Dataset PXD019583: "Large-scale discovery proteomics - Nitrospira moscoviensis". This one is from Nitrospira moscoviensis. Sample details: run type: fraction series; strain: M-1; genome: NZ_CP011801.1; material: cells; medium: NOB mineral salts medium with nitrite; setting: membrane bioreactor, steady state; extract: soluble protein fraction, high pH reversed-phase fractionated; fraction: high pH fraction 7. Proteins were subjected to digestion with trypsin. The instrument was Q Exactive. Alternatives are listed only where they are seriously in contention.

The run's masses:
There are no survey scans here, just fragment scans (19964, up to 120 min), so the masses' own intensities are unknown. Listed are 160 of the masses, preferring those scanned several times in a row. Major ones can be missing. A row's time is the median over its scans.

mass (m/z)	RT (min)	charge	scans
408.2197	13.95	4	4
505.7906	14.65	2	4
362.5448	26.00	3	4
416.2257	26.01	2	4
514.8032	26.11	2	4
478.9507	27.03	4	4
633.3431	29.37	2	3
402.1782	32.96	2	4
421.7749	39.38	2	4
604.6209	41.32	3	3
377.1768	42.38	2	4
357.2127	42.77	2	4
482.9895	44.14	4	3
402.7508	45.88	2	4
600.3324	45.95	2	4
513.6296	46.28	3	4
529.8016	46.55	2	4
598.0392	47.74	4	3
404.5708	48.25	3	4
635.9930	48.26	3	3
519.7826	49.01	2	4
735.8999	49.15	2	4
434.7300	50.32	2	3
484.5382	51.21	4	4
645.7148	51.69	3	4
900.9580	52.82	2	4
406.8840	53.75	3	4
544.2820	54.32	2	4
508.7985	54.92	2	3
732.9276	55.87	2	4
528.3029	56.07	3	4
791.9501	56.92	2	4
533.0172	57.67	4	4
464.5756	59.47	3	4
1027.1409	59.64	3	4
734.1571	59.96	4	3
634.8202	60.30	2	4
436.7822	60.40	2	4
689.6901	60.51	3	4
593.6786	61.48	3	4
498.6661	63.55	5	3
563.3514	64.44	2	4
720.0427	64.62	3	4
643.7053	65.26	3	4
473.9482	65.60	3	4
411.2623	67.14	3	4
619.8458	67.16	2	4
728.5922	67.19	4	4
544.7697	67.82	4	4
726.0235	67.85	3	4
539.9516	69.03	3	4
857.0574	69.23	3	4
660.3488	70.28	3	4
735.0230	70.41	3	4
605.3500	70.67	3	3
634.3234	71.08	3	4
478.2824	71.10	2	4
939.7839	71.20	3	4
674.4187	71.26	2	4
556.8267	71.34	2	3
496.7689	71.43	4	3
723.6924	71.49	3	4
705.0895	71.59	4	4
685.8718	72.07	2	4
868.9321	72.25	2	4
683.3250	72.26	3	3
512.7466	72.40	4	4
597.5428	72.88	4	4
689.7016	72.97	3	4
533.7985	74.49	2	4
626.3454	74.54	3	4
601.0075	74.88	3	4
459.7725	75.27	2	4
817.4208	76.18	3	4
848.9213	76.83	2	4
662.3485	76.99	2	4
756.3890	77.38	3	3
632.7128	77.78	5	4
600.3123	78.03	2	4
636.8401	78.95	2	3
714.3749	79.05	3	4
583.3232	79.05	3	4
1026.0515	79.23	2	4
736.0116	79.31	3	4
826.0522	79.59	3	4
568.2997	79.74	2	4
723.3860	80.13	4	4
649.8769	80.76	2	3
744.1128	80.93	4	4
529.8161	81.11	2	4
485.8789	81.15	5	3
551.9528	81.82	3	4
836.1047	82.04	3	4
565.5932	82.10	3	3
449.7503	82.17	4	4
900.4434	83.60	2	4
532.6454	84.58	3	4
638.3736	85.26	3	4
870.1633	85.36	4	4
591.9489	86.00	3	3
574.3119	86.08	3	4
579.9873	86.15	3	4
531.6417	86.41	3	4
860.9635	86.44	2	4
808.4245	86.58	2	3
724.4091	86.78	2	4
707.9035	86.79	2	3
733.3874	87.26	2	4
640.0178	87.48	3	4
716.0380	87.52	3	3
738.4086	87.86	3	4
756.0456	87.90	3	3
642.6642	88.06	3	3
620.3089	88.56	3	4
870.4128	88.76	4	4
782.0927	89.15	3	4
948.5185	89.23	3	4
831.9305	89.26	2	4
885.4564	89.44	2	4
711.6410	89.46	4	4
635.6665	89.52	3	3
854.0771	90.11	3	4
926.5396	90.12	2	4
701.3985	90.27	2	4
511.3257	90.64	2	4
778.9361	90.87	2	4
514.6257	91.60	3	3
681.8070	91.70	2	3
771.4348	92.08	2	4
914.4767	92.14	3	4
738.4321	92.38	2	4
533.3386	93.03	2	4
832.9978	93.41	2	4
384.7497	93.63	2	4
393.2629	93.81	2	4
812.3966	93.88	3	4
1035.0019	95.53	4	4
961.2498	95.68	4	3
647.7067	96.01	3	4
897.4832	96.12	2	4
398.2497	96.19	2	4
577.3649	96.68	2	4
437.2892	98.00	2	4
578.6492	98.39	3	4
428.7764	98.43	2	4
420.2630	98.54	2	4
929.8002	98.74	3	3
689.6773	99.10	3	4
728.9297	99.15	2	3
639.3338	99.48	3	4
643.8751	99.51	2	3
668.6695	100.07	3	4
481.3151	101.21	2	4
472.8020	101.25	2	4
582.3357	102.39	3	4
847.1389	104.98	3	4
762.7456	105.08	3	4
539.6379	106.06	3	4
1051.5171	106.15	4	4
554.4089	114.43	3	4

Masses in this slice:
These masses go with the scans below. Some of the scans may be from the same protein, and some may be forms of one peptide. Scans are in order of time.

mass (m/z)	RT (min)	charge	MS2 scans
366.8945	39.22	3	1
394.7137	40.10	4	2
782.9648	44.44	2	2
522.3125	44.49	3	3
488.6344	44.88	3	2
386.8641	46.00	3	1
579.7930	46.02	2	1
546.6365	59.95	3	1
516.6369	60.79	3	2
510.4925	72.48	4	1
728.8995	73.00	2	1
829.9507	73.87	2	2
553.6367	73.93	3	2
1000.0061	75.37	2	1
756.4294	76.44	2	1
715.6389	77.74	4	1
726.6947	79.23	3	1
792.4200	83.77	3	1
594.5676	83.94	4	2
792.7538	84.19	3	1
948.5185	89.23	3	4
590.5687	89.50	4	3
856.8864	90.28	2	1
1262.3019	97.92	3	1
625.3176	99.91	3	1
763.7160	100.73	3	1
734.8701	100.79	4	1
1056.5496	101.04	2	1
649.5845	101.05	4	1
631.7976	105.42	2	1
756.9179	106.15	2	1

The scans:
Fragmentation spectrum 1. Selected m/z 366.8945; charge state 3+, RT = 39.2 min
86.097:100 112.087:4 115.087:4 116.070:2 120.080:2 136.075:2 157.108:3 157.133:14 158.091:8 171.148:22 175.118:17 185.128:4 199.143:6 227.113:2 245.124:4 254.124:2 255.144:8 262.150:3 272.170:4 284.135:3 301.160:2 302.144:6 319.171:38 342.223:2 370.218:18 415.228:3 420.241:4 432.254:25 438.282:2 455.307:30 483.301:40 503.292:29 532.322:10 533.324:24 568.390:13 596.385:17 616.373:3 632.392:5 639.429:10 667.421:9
Peaks accounted for:
- Imm-L/I, 86.097
- b5, 483.301
- y3, 319.171
- a5, 455.307
- y5, 503.292
- y4, 432.254
- b4, 370.218
- b6, 596.385
- y1, 175.118
- int LA-28, 157.133
- a6, 568.390
- a7, 639.429
- b7, 667.421
- y1-17, 158.091
- y3-17, 302.144
- Imm-R-17, 112.087
- int LA, 185.128
- y2-17, 245.124
- y6, 616.373
- y4-17, 415.228
- y2, 262.150
- y1-18, 157.108
- y3-18, 301.160
- a4, 342.223
Best hit: RGVGLLAIGSR
Assignment confidence: 99%
Protein: Putative Universal stress protein UspA (NITMOv2_3819, A0A0K2GH77)

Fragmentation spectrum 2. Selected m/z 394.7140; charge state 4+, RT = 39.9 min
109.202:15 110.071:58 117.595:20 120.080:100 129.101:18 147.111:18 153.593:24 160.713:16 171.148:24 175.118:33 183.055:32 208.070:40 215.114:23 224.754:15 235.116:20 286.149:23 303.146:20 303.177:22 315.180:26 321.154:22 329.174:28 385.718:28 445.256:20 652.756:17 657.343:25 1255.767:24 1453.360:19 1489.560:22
Peaks accounted for:
- Imm-F, 120.080
- Imm-H, 110.071
- y1, 175.118
- b6^2, 329.174
- b7^2, 385.718
- b6, 657.343
- y2-17, 286.149
- y2, 303.177
- int HP, 235.116
Best hit: ATHPLHLFINEQR
Assignment confidence: 90%
Protein: Uncharacterized protein (NITMOv2_2498, A0A0K2GD89)

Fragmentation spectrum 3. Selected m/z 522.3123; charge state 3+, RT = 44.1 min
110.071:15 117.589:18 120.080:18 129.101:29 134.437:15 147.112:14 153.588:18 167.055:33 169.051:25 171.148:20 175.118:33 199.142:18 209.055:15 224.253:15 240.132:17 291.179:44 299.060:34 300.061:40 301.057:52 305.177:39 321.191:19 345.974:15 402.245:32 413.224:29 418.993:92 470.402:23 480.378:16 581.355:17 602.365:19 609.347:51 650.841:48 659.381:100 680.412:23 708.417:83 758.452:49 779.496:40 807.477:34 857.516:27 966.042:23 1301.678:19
Peaks accounted for:
- y6, 659.381
- b6, 708.417
- b5, 609.347
- y7, 758.452
- b5^2, 305.177
- b7, 807.477
- y1, 175.118
- y3, 402.245
- b3, 413.224
- y8, 857.516
- int VV-28, 171.148
- y5, 602.365
- y6-18^2, 321.191
- int VV, 199.142
- a5, 581.355
Best hit: QRQPVVVVGTVLNR
Assignment confidence: 99%
Protein: Penicillin-binding protein activator LpoB (NITMOv2_3177, A0A0K2GF46)

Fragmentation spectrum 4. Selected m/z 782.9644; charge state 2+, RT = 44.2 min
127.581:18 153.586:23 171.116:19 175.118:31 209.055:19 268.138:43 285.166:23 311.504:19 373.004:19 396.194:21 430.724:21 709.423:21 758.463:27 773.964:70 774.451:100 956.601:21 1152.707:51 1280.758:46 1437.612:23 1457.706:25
Peaks accounted for:
- precursor-17^2, 774.451
- precursor-18^2, 773.964
- y11, 1152.707
- y12, 1280.758
- b2-17, 268.138
- y1, 175.118
- y7, 758.463
- b2, 285.166
- y9, 956.601
- b3-17, 396.194
Best hit: QRQPVVVVGTVLNR
Assignment confidence: 90%
Protein: Penicillin-binding protein activator LpoB (NITMOv2_3177, A0A0K2GF46)

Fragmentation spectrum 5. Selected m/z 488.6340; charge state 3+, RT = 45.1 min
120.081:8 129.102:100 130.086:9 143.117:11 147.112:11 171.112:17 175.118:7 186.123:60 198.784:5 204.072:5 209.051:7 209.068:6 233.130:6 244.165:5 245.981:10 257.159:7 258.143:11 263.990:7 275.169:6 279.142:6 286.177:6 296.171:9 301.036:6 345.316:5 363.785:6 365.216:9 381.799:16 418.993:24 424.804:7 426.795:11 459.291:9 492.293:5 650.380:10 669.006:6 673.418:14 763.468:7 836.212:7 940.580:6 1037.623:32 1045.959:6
Peaks accounted for:
- y1-18, 129.102
- y10, 1037.623
- b2, 171.112
- y6, 673.418
- a2, 143.117
- y1, 147.112
- y2-17, 258.143
- int PGPI, 365.216
- y4, 459.291
- y1-17, 130.086
- y2-18, 257.159
- int TLA, 286.177
- y9, 940.580
- y2, 275.169
Best hit: IGAGKPGPITLALQK
Assignment confidence: 99%
Protein: Branched-chain-amino-acid aminotransferase (ilvE, A0A0K2GA12)

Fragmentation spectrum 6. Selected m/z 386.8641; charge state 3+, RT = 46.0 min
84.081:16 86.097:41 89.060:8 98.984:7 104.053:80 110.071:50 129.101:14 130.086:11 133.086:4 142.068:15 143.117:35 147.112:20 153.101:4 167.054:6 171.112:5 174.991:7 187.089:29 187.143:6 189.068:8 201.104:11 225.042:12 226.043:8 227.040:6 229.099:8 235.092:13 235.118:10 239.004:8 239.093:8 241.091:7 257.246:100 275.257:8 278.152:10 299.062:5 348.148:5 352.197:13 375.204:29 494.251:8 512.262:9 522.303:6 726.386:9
Peaks accounted for:
- Imm-M, 104.053
- Imm-H, 110.071
- Imm-L/I, 86.097
- int GL-28, 143.117
- y3, 375.204
- y1, 147.112
- Imm-K-17, 84.081
- y1-18, 129.101
- a2, 235.092
- int TLH, 352.197
- int PM-28, 201.104
- y1-17, 130.086
- int HP, 235.118
- y2, 278.152
- y4, 512.262
- y6, 726.386
- int MG, 189.068
- y4-18, 494.251
- int PM, 229.099
- int GL, 171.112
Best hit: MMGLTLHPMK
Assignment confidence: 99%
Protein: Nitrogen regulatory protein P-II (glnB, A0A0K2GFB2)

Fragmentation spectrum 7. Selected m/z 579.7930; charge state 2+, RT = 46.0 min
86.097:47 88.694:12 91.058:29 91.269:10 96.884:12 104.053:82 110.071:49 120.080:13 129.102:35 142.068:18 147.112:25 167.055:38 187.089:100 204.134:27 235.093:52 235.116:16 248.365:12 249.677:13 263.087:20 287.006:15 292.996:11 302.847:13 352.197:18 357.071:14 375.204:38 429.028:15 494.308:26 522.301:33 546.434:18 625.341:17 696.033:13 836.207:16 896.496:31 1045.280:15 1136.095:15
Peaks accounted for:
- Imm-M, 104.053
- a2, 235.093
- Imm-H, 110.071
- Imm-L/I, 86.097
- y3, 375.204
- y1-18, 129.102
- y8, 896.496
- y1, 147.112
- b2, 263.087
- int TLH, 352.197
- y5, 625.341
Best hit: MMGLTLHPMK
Assignment confidence: 90%
Protein: Nitrogen regulatory protein P-II (glnB, A0A0K2GFB2)

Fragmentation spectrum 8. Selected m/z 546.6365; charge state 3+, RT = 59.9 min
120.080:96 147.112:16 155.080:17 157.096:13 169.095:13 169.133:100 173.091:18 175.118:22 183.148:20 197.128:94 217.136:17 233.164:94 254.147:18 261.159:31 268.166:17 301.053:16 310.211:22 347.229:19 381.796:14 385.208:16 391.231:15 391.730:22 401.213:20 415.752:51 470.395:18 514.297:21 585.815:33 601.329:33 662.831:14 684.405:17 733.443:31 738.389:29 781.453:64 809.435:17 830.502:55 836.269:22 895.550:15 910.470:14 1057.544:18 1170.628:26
Peaks accounted for:
- Imm-F, 120.080
- y10^2, 585.815
- y5, 601.329
- y6, 738.389
- y10, 1170.628
- y1, 175.118
- int PVL, 310.211
- y4, 514.297
- y3, 401.213
- y9, 1057.544
- b3-18, 254.147
- b2, 173.091
- b2-18, 155.080
- y7, 809.435
- y8, 910.470
Best hit: ATVPVLFTAHSLPER
Assignment confidence: 99%
Protein: Ferrochelatase (hemH, A0A0K2GAC0)

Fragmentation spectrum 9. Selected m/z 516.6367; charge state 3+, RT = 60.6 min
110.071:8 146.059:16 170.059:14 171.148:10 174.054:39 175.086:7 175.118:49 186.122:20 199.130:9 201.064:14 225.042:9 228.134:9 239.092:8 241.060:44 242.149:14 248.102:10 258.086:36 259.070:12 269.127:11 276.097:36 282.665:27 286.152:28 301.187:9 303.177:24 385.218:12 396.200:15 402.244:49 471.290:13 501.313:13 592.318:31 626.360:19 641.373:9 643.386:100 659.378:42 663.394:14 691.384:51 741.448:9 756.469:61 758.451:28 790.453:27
Against scan 3, the neutral mass is about 17.03 Da lighter. Recurring here: that scan's y1, y3, y6 and y7. Moved by the same mass: that scan's b3 to 396.200, b5 to 592.318, b6 to 691.384, b7 to 790.453.
Peaks accounted for:
- b6, 691.384
- y1, 175.118
- y3, 402.244
- y6, 659.378
- b5, 592.318
- y7, 758.451
- b7, 790.453
- b3, 396.200
- a6, 663.394
- y4, 501.313
- y3-17, 385.218
- y6-18, 641.373
Best hit: [-17.0265]-QRQPVVVVGTVLNR
Assignment confidence: 99%
Protein: Penicillin-binding protein activator LpoB (NITMOv2_3177, A0A0K2GF46)

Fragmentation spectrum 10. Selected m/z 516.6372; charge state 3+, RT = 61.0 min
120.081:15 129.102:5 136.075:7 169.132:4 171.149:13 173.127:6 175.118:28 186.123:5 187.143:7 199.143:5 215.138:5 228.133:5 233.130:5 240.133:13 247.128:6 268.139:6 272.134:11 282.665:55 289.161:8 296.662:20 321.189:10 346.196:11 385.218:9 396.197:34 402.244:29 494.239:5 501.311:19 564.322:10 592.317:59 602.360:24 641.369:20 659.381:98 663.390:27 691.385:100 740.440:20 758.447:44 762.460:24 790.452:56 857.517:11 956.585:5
Same precursor as scan 9 and at about the same time. Shared peaks include that scan's b5, b6, b7, y1, y3, y4, y6 and y7.
Peaks accounted for:
- b6, 691.385
- y6, 659.381
- b5, 592.317
- b7, 790.452
- y7, 758.447
- b3, 396.197
- y3, 402.244
- y1, 175.118
- a6, 663.390
- y5, 602.360
- a7, 762.460
- y7-18, 740.440
- b5^2, 296.662
- y6-18, 641.369
- y4, 501.311
- int VV-28, 171.149
- y8, 857.517
- y2-17, 272.134
- b6^2, 346.196
- y6-18^2, 321.189
- a5, 564.322
- y3-17, 385.218
- y2, 289.161
- b4^2, 247.128
- b2, 268.139
- int LN, 228.133
- y9, 956.585
- int VV, 199.143
Best hit: [-17.0265]-QRQPVVVVGTVLNR
Assignment confidence: 99%
Protein: Penicillin-binding protein activator LpoB (NITMOv2_3177, A0A0K2GF46)

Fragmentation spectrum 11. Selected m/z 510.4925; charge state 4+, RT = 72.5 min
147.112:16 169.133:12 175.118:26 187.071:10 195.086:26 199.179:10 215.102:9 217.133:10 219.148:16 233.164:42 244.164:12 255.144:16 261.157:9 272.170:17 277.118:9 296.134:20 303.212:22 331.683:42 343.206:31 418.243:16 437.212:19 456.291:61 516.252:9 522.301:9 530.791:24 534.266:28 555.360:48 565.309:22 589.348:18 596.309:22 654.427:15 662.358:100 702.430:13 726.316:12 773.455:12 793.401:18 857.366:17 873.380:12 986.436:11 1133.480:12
Peaks accounted for:
- y5, 662.358
- y5^2, 331.683
- a2, 233.164
- y4, 565.309
- y2, 303.212
- int SAH, 296.134
- y6, 793.401
- y3, 418.243
- y1, 147.112
- b2, 261.157
- int PFDR, 516.252
Best hit: LFESAHIGMMEMPFDRK
Assignment confidence: 90%
Protein: Branched-chain-amino-acid aminotransferase (ilvE, A0A0K2GA12)
Further peaks fit a co-eluting peptide: HGPIALIDKDMPVVVLAPR (4+, m/z 511.04): y1 175.118, b2 195.086, y2 272.170, y3 343.206, y4 456.291, y5 555.360, y6 654.427, b7 702.430

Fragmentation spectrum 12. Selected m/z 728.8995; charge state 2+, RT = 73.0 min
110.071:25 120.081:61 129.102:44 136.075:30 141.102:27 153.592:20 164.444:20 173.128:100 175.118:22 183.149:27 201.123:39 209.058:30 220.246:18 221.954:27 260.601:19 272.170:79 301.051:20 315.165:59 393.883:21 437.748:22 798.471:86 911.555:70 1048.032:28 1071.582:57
Peaks accounted for:
- a2, 173.128
- y8, 798.471
- y2, 272.170
- y9, 911.555
- b3, 315.165
- y10, 1071.582
- b2, 201.123
- y1, 175.118
Best hit: SINAC[+57.0215]LAASALIPR
Assignment confidence: 99%
Protein: Putative Methyltransferase type 11 (NITMOv2_3380, A0A0K2GGM5)

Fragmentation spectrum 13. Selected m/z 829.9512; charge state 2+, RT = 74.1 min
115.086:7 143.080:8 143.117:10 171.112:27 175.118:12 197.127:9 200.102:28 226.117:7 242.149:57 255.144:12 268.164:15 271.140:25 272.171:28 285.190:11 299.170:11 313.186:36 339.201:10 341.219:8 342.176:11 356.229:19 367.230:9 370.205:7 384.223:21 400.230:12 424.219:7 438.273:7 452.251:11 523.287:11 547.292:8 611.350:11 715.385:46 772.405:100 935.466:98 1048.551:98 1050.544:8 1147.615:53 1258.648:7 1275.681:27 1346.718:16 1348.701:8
Peaks accounted for:
- y7, 772.405
- y9, 1048.551
- y8, 935.466
- b3, 242.149
- y10, 1147.615
- y6, 715.385
- b4, 313.186
- int AQ, 200.102
- y2, 272.171
- b2, 171.112
- y11, 1275.681
- int AAQ, 271.140
- b5, 384.223
- a5, 356.229
- y12, 1346.718
- y2-17, 255.144
- y3, 400.230
- y1, 175.118
- b7, 611.350
- int AQV, 299.170
- int AAAQ, 342.176
- a4, 285.190
- a2, 143.117
- y4, 547.292
- int QVL, 341.219
- int AA, 143.080
- int QP, 226.117
- y11-17, 1258.648
- int AAQV, 370.205
- int AA-28, 115.086
Best hit: GLAAAQVLYGPAFQPR
Assignment confidence: 99%
Protein: Nucleotidyl transferase AbiEii/AbiGii toxin family protein (NITMOv2_4336, A0A0K2GJ99)

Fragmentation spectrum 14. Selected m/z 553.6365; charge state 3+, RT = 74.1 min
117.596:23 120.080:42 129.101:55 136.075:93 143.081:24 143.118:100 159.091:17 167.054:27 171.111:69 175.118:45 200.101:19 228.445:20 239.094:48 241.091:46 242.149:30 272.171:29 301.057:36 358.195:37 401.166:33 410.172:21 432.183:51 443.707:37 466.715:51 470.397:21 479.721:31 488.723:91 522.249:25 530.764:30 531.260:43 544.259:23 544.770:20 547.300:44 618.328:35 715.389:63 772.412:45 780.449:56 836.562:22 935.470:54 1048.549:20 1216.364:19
Same neutral mass as scan 13, at another charge and at about the same time. The peaks in common include scan 13's b3, y1, y2, y4, y6, y7, y8 and y9.
Peaks accounted for:
- a2, 143.118
- Imm-Y, 136.075
- b2, 171.111
- y6, 715.389
- y8, 935.470
- y1, 175.118
- y7, 772.412
- y4, 547.300
- Imm-F, 120.080
- y6^2, 358.195
- y5, 618.328
- b3, 242.149
- y2, 272.171
- int AA, 143.081
- y9, 1048.549
- int AQ, 200.101
Best hit: GLAAAQVLYGPAFQPR
Assignment confidence: 99%
Protein: Nucleotidyl transferase AbiEii/AbiGii toxin family protein (NITMOv2_4336, A0A0K2GJ99)

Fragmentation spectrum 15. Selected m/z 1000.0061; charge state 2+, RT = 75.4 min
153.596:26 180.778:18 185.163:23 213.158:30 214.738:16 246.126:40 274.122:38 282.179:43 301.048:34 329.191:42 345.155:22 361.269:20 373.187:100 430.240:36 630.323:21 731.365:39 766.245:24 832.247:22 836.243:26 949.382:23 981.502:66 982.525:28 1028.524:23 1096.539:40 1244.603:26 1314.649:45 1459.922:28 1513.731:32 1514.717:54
Peaks accounted for:
- b3, 373.187
- y9, 981.502
- y12, 1314.649
- y3, 329.191
- y10, 1096.539
- int C[+57.0215]I-28, 246.126
- y7, 731.365
- int C[+57.0215]I, 274.122
- y4, 430.240
- y14, 1513.731
- b2, 213.158
- a2, 185.163
- int C[+57.0215]IA, 345.155
- y6, 630.323
Best hit: IVC[+57.0215]IAQAFDHLTAETPGR
Assignment confidence: 99%
Protein: Putative Response regulator with HD domain (NITMOv2_1447, A0A0K2GAG8)

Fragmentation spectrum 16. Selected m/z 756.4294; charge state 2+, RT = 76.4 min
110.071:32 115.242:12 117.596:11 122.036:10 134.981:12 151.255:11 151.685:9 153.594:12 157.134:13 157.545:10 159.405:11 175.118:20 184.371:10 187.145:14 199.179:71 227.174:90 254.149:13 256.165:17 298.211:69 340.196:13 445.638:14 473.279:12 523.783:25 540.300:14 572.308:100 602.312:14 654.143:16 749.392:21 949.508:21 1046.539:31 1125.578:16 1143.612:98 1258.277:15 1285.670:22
Peaks accounted for:
- y10^2, 572.308
- y10, 1143.612
- b2, 227.174
- a2, 199.179
- b3, 298.211
- y9^2, 523.783
- y8, 949.508
- y6, 749.392
- y1, 175.118
- int IAA, 256.165
- y4, 473.279
Best hit: LIAAPPSLFEQVAR
Assignment confidence: 99%
Protein: HPr kinase (NITMOv2_2455, A0A0K2GD44)

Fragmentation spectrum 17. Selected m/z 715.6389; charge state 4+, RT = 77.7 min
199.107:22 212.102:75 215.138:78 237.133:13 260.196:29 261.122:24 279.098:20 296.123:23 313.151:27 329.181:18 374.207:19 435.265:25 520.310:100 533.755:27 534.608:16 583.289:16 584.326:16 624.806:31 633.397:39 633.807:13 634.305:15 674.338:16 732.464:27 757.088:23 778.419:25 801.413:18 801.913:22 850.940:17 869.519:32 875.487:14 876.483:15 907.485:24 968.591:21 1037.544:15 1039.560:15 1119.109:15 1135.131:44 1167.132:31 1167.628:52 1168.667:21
Peaks accounted for:
- y4, 520.310
- b2, 215.138
- int PGG, 212.102
- y21^2+i, 1167.628
- y21-64^2, 1135.131
- y5, 633.397
- y7, 869.519
- y21^2, 1167.132
- y2, 260.196
- y6, 732.464
- int NPT, 313.151
- y7^2, 435.265
- y21^3, 778.419
- y8, 968.591
- int LPY, 374.207
- b3, 329.181
Best hit: TINPTPGGPDREPLM[+15.9949]VTVVHVLPYLK
Assignment confidence: 90%
Protein: Putative Universal stress protein UspA (NITMOv2_3819, A0A0K2GH77)

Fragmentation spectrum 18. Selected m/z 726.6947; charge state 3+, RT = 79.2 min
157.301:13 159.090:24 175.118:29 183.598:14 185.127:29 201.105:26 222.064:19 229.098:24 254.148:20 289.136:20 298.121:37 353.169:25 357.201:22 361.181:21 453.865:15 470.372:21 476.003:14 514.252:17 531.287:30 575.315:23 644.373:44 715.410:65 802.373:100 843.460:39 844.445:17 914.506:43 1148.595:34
Peaks accounted for:
- b6, 802.373
- y7, 715.410
- y6, 644.373
- y9, 914.506
- y8, 843.460
- y11, 1148.595
- y5, 531.287
- int AL, 185.127
- y1, 175.118
- int PM-28, 201.105
- int PM, 229.098
- Imm-W, 159.090
- y3, 361.181
- y5-17, 514.252
Best hit: RWETTQPMSFAQALAVGER
Assignment confidence: 99%
Protein: Uncharacterized protein (NITMOv2_0585, A0A0K2G7S2)

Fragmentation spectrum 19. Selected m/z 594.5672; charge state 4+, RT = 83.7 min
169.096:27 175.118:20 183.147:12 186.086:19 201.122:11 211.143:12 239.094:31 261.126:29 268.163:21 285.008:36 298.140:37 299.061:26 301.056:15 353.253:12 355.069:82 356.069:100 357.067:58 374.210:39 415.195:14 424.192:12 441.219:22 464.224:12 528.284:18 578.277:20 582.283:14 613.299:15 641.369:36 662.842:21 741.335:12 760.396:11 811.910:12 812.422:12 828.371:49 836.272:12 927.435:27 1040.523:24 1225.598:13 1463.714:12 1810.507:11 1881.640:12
Peaks accounted for:
- y6, 828.371
- b3, 374.210
- int PAE, 298.140
- b6, 641.369
- b2, 261.126
- y7, 927.435
- y8, 1040.523
- y3, 441.219
- int PLG, 268.163
- y11^2, 662.842
- y1, 175.118
- y4, 578.277
- y10^2, 613.299
- int PAEVGQ, 582.283
- y10, 1225.598
- y7^2, 464.224
- y3-17, 424.192
- y5, 741.335
Best hit: M[+15.9949]ILPLGLPAEVGQIVSYHHER
Assignment confidence: 99%
Protein: Putative Response regulator with HD domain (NITMOv2_1447, A0A0K2GAG8)

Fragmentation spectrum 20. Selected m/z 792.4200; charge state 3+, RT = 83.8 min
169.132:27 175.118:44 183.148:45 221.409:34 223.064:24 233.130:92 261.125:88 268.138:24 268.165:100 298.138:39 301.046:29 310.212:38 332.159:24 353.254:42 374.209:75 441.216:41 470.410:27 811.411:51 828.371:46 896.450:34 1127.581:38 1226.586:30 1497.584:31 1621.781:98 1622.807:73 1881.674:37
Same neutral mass as scan 19, at another charge and at about the same time. The peaks in common include that scan's b2, b3, y1, y3 and y6.
Peaks accounted for:
- int PLG, 268.165
- y14, 1621.781
- a2, 233.130
- b2, 261.125
- b3, 374.209
- y14^2, 811.411
- y6, 828.371
- y1, 175.118
- y3, 441.216
- int PAE, 298.138
- b3-64, 310.212
- y16^2, 896.450
Best hit: M[+15.9949]ILPLGLPAEVGQIVSYHHER
Assignment confidence: 90%
Protein: Putative Response regulator with HD domain (NITMOv2_1447, A0A0K2GAG8)

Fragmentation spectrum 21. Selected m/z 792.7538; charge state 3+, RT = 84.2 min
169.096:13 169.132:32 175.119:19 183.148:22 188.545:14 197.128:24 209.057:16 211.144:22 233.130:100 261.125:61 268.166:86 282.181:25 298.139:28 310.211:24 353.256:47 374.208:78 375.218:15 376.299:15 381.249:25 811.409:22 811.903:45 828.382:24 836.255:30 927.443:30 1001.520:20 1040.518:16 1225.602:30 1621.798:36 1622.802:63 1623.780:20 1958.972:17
Peaks accounted for:
- a2, 233.130
- int PLG, 268.166
- b3, 374.208
- y14+i, 1622.802
- b2, 261.125
- y14, 1621.798
- y7, 927.443
- y10, 1225.602
- int PAE, 298.139
- int LPLG, 381.249
- int LPA, 282.181
- b3-64, 310.211
- y6, 828.382
- b2-64, 197.128
- int LP, 211.144
- y14^2, 811.409
- int LP-28, 183.148
- y18^2, 1001.520
- y1, 175.119
- y8, 1040.518
- int PA, 169.096
Best hit: M[+15.9949]ILPLGLPAEVGQIVSYHHER with an M+1 precursor
Assignment confidence: 90%
Protein: Putative Response regulator with HD domain (NITMOv2_1447, A0A0K2GAG8)

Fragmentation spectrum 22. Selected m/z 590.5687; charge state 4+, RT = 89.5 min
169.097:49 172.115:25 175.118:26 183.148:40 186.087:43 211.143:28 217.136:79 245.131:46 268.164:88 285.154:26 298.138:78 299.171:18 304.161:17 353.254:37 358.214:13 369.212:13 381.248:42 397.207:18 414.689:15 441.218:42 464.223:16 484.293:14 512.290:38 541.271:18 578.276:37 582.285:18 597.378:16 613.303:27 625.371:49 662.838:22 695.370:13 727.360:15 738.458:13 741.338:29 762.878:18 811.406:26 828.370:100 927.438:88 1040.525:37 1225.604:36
Against scan 20, the neutral mass is about 15.99 Da lighter. Recurring here: that scan's y1, y3, y6 and y14^2. Shifted by that mass: scan 20's b2 to 245.131, b3 to 358.214.
Peaks accounted for:
- y6, 828.370
- int PLG, 268.164
- y7, 927.438
- a2, 217.136
- int PAE, 298.138
- b6, 625.371
- int PA, 169.097
- b2, 245.131
- int GQ, 186.087
- y3, 441.218
- int LPLG, 381.248
- int LP-28, 183.148
- y8, 1040.525
- y4, 578.276
- y10, 1225.604
- y5, 741.338
- int LP, 211.143
- y10^2, 613.303
- y14^2, 811.406
- y1, 175.118
- int VGQ, 285.154
- y11^2, 662.838
- y13^2, 762.878
- y14^3, 541.271
- int PAEV, 397.207
- int GQI, 299.171
- int PAEVGQ, 582.285
- y2, 304.161
- a6, 597.378
- y7^2, 464.223
- y6^2, 414.689
- y12^2, 727.360
- b7, 738.458
- b3, 358.214
Best hit: MILPLGLPAEVGQIVSYHHER
Assignment confidence: 99%
Protein: Putative Response regulator with HD domain (NITMOv2_1447, A0A0K2GAG8)

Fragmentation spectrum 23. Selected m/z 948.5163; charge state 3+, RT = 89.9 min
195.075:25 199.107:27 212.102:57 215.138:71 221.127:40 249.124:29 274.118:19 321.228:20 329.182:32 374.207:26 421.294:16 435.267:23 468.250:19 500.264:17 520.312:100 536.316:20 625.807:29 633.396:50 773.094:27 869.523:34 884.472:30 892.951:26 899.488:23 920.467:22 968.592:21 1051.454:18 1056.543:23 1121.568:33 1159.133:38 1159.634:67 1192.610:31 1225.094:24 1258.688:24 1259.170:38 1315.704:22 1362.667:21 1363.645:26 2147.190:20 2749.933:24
Against scan 17, the neutral mass is about 16.00 Da lighter. Shared peaks include scan 17's b2, b3, y4, y5, y7, y7^2 and y8. Moved by the same mass, divided by the ion's charge: scan 17's y21^2 to 1159.133.
Peaks accounted for:
- y4, 520.312
- b2, 215.138
- y21^2+i, 1159.634
- int PGG, 212.102
- y5, 633.396
- y21^2, 1159.133
- y7, 869.523
- b3, 329.182
- int LPY, 374.207
- b20^2, 1056.543
- y7^2, 435.267
- y8, 968.592
Best hit: TINPTPGGPDREPLMVTVVHVLPYLK
Assignment confidence: 90%
Protein: Putative Universal stress protein UspA (NITMOv2_3819, A0A0K2GH77)

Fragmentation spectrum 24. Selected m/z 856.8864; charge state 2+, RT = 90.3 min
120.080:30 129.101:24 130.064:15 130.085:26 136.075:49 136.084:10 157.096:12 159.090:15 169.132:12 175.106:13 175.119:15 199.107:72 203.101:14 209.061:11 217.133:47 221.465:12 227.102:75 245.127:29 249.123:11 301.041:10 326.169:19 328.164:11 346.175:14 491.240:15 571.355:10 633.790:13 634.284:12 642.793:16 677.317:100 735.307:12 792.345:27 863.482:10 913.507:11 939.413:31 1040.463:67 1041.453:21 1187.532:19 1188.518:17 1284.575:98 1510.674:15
Peaks accounted for:
- y5, 677.317
- y10, 1284.575
- int PE, 227.102
- int TP, 199.107
- y8, 1040.463
- int PF-28, 217.133
- y7, 939.413
- Imm-F, 120.080
- int PF, 245.127
- y6, 792.345
- y9, 1187.532
- y10^2, 642.793
- y12, 1510.674
- Imm-W, 159.090
- y1, 175.119
- y4, 491.240
- int PFT, 346.175
- b2, 203.101
- a2, 175.106
- y10-18^2, 633.790
- y10-17^2, 634.284
- int PFT-18, 328.164
- int FT, 249.123
Best hit: TTPEPFTFDWANMR
Assignment confidence: 99%
Protein: Putative Peptidase, family M48 (NITMOv2_4560, A0A0K2GJA6)

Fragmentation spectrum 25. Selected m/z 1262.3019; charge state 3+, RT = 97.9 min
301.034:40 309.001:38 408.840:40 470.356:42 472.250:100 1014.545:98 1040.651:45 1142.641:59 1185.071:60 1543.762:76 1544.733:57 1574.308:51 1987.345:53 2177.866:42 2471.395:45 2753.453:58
Peaks accounted for:
- y4, 472.250
- y9, 1014.545
- b13, 1543.762
- y10, 1142.641
Best hit: YYNVVFHIGSTYVPVSDETVEELKTQSLLPAER with an M+1 precursor
Assignment confidence: 50%
Competing matches: YYN[+0.9840]VVFHIGSTYVPVSDETVEELKTQSLLPAER (confidence 10%)
Protein: Uncharacterized protein (NITMOv2_4858, A0A0K2GJV9), if the peptide is right

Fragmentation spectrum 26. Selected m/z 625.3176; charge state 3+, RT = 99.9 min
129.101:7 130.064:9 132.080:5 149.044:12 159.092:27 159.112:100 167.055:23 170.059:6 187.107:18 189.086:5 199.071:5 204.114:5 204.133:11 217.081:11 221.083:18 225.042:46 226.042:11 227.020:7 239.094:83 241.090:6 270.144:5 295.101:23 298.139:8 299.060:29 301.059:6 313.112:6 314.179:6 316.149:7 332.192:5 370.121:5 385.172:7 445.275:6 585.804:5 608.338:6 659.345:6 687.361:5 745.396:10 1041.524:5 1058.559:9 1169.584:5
Peaks accounted for:
- a2, 159.112
- Imm-W, 159.092
- b2, 187.107
- y2, 204.133
- y6, 745.396
- y9, 1058.559
- int VDT-18, 298.139
- int VDT, 316.149
- y1-18, 129.101
- b4-18, 385.172
- y4, 445.275
- y3-18, 314.179
- y5, 608.338
- y10-17, 1169.584
- y9-17, 1041.524
- y3, 332.192
Best hit: SVDTVWQEALHYIQGK
Assignment confidence: 90%
Protein: Chromosomal replication initiator protein DnaA (dnaA, A0A0K2G696)

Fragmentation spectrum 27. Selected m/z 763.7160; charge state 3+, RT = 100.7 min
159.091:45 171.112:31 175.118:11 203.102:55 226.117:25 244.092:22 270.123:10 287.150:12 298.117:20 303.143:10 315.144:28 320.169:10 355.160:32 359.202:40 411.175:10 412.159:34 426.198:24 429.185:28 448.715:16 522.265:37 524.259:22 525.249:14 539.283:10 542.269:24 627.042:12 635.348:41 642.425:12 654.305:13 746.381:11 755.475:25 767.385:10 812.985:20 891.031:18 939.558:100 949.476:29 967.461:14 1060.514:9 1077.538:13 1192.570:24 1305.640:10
Peaks accounted for: -
Best hit: no reliable match

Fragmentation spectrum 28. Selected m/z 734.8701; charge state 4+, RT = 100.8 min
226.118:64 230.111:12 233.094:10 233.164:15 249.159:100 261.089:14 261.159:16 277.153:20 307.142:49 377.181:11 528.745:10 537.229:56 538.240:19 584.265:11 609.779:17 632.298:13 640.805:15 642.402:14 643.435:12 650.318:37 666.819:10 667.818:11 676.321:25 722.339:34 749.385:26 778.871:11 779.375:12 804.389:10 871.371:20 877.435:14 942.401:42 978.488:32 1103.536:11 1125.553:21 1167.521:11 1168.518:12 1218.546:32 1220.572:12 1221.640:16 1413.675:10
Peaks accounted for:
- a2, 249.159
- int PQ, 226.118
- y4, 537.229
- y2, 307.142
- y5, 650.318
- b13^2, 722.339
- y8, 978.488
- b11, 1218.546
- y6, 749.385
- y9, 1125.553
- b2, 277.153
- b11^2, 609.779
- int LF, 261.159
- int LF-28, 233.164
- y7, 877.435
- y5-18, 632.298
- int TQ, 230.111
- b14^2+i, 779.375
- b10, 1103.536
- int FTQ, 377.181
- b14^2, 778.871
Best hit: YIAGQAHSQFDPQLAALFTQVITEC[+57.0215]K
Assignment confidence: 90%
Protein: Putative Response regulator with HD domain (NITMOv2_1447, A0A0K2GAG8)

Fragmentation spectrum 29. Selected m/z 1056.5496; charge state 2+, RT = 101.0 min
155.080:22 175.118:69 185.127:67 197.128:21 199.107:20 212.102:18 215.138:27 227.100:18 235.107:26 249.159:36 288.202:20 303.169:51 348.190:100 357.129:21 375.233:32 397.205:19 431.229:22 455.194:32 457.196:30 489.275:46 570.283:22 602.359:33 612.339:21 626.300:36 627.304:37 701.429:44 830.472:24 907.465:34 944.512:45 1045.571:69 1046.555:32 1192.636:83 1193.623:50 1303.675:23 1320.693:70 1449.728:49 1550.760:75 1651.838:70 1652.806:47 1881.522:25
Peaks accounted for:
- b3, 348.190
- y10, 1192.636
- y13, 1550.760
- y11, 1320.693
- y14, 1651.838
- y1, 175.118
- y9, 1045.571
- b2, 185.127
- y12, 1449.728
- y4, 489.275
- y8, 944.512
- y6, 701.429
- y5, 602.359
- y3, 375.233
- int LT, 215.138
- int AY, 235.107
- y7, 830.472
- int LT-18, 197.128
- y2, 288.202
Best hit: IAYLTTEQFTNEVINSIR
Assignment confidence: 99%
Protein: Chromosomal replication initiator protein DnaA (dnaA, A0A0K2G696)

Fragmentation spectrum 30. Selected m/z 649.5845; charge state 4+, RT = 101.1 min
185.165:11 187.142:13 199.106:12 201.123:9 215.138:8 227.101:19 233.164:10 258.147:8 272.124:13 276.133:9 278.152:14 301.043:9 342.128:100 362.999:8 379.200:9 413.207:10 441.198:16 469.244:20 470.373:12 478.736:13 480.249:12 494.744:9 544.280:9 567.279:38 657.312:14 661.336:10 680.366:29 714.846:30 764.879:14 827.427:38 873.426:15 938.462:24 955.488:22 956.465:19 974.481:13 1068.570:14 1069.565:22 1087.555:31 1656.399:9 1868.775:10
Peaks accounted for:
- int PED, 342.128
- y7, 827.427
- y5, 567.279
- b10, 1087.555
- b13^2, 714.846
- y6, 680.366
- y8-17, 938.462
- b10-18, 1069.565
- y8, 955.488
- y8-18^2, 469.244
- int PE, 227.101
- b9-18, 956.465
- int PEDV, 441.198
- b8, 873.426
- y9, 1068.570
- y2, 278.152
- int TL-28, 187.142
- b9-18^2, 478.736
- b9, 974.481
- int PE-28, 199.106
- y4, 480.249
- b10^2, 544.280
- y3, 379.200
- int QF, 276.133
- int VT, 201.123
- int TL, 215.138
Best hit: KKSEDEGVTLPEDVIQFLSTTMK
Assignment confidence: 99%
Protein: Chromosomal replication initiator protein DnaA (dnaA, A0A0K2G696)

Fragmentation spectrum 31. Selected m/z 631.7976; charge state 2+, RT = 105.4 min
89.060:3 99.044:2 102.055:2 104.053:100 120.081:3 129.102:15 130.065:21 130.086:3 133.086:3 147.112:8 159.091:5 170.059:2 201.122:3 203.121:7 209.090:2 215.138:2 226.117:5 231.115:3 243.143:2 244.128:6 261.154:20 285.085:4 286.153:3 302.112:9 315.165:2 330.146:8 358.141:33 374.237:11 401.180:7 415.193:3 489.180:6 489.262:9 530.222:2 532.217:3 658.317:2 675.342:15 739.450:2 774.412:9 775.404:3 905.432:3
Peaks accounted for:
- Imm-M, 104.053
- y1-18, 129.102
- y1, 147.112
- a2, 201.122
- y1-17, 130.086
- y8, 905.432
- a1, 102.055
Best hit: EVEQAM[+15.9949]SDLPK
Assignment confidence: 60%
Protein: General secretion pathway protein C (NITMOv2_2104, A0A0K2GC34), if the peptide is right

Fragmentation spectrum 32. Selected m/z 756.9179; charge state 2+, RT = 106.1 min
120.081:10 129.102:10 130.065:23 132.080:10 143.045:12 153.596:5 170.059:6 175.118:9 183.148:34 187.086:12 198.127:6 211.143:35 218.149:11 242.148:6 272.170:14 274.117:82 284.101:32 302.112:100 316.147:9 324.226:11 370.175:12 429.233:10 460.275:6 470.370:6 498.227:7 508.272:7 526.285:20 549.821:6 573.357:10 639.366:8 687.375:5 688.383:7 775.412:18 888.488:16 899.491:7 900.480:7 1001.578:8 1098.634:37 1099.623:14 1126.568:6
Peaks accounted for:
- b2, 302.112
- a2, 274.117
- y10, 1098.634
- int LP, 211.143
- int LP-28, 183.148
- b2-18, 284.101
- int PLLSD, 526.285
- y7, 775.412
- int LPL, 324.226
- y2, 218.149
- int LLSD, 429.233
- y1-18, 129.102
- y5, 573.357
- int LSD, 316.147
- y9, 1001.578
- int PLLSDL, 639.366
- y6, 688.383
- y10^2, 549.821
- y4, 460.275
Best hit: DWLPLLSDLLEAK
Assignment confidence: 99%
Protein: Putative Response regulator with HD domain (NITMOv2_1447, A0A0K2GAG8)

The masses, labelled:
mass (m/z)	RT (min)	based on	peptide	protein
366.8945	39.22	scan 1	RGVGLLAIGSR	Putative Universal stress protein UspA (A0A0K2GH77)
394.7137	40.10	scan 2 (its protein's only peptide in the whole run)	ATHPLHLFINEQR	Uncharacterized protein (A0A0K2GD89) (rests on one peptide)
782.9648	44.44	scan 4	QRQPVVVVGTVLNR	Penicillin-binding protein activator LpoB (A0A0K2GF46)
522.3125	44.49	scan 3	QRQPVVVVGTVLNR	Penicillin-binding protein activator LpoB (A0A0K2GF46)
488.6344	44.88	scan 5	IGAGKPGPITLALQK	ilvE
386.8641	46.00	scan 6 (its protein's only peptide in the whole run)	MMGLTLHPMK	glnB (rests on one peptide)
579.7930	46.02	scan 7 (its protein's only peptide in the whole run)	MMGLTLHPMK	glnB (rests on one peptide)
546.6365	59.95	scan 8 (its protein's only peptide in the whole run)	ATVPVLFTAHSLPER	hemH (rests on one peptide)
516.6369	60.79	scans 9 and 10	[-17.0265]-QRQPVVVVGTVLNR	Penicillin-binding protein activator LpoB (A0A0K2GF46)
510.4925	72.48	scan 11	LFESAHIGMMEMPFDRK	ilvE
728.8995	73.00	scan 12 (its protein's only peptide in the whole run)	SINAC[+57.0215]LAASALIPR	Putative Methyltransferase type 11 (A0A0K2GGM5) (rests on one peptide)
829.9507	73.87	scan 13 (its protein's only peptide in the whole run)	GLAAAQVLYGPAFQPR	Nucleotidyl transferase AbiEii/AbiGii toxin family protein (A0A0K2GJ99) (rests on one peptide)
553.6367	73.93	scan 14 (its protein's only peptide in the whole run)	GLAAAQVLYGPAFQPR	Nucleotidyl transferase AbiEii/AbiGii toxin family protein (A0A0K2GJ99) (rests on one peptide)
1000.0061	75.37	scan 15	IVC[+57.0215]IAQAFDHLTAETPGR	Putative Response regulator with HD domain (A0A0K2GAG8)
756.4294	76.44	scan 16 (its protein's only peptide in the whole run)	LIAAPPSLFEQVAR	HPr kinase (A0A0K2GD44) (rests on one peptide)
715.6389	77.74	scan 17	TINPTPGGPDREPLM[+15.9949]VTVVHVLPYLK	Putative Universal stress protein UspA (A0A0K2GH77)
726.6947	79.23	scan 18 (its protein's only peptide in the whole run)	RWETTQPMSFAQALAVGER	Uncharacterized protein (A0A0K2G7S2) (rests on one peptide)
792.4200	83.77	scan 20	M[+15.9949]ILPLGLPAEVGQIVSYHHER	Putative Response regulator with HD domain (A0A0K2GAG8)
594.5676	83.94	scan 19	M[+15.9949]ILPLGLPAEVGQIVSYHHER	Putative Response regulator with HD domain (A0A0K2GAG8)
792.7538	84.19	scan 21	M[+15.9949]ILPLGLPAEVGQIVSYHHER with an M+1 precursor	Putative Response regulator with HD domain (A0A0K2GAG8)
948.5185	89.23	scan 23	TINPTPGGPDREPLMVTVVHVLPYLK	Putative Universal stress protein UspA (A0A0K2GH77)
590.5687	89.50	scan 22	MILPLGLPAEVGQIVSYHHER	Putative Response regulator with HD domain (A0A0K2GAG8)
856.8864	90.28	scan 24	TTPEPFTFDWANMR	Putative Peptidase, family M48 (A0A0K2GJA6)
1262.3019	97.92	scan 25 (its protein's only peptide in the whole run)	YYNVVFHIGSTYVPVSDETVEELKTQSLLPAER with an M+1 precursor (uncertain)	Uncharacterized protein (A0A0K2GJV9), if the peptide is right (rests on one peptide)
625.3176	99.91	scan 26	SVDTVWQEALHYIQGK	dnaA
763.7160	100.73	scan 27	unknown	-
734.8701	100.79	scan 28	YIAGQAHSQFDPQLAALFTQVITEC[+57.0215]K	Putative Response regulator with HD domain (A0A0K2GAG8)
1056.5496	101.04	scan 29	IAYLTTEQFTNEVINSIR	dnaA
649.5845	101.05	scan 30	KKSEDEGVTLPEDVIQFLSTTMK	dnaA
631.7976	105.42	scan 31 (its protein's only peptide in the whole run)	EVEQAM[+15.9949]SDLPK (uncertain)	General secretion pathway protein C (A0A0K2GC34), if the peptide is right (rests on one peptide)
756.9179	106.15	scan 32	DWLPLLSDLLEAK	Putative Response regulator with HD domain (A0A0K2GAG8)

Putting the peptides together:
- Scans 1, 17 and 23: 2 peptides of Putative Universal stress protein UspA (NITMOv2_3819, A0A0K2GH77). These scans cover residues 107-117 and 175-200 of its 285 residues.
- Scans 5 and 11: 2 peptides of Branched-chain-amino-acid aminotransferase (ilvE, A0A0K2GA12). These scans cover residues 60-76 and 270-284 of its 304 residues.
- Scans 15, 19, 20, 21, 22, 28 and 32: 4 peptides of Putative Response regulator with HD domain (NITMOv2_1447, A0A0K2GAG8). These scans cover residues 181-193, 268-288, 309-326 and 337-362 of its 380 residues.
- Scans 26, 29 and 30: 3 peptides of Chromosomal replication initiator protein DnaA (dnaA, A0A0K2G696). These scans cover residues 2-17, 177-194 and 287-309 of its 447 residues.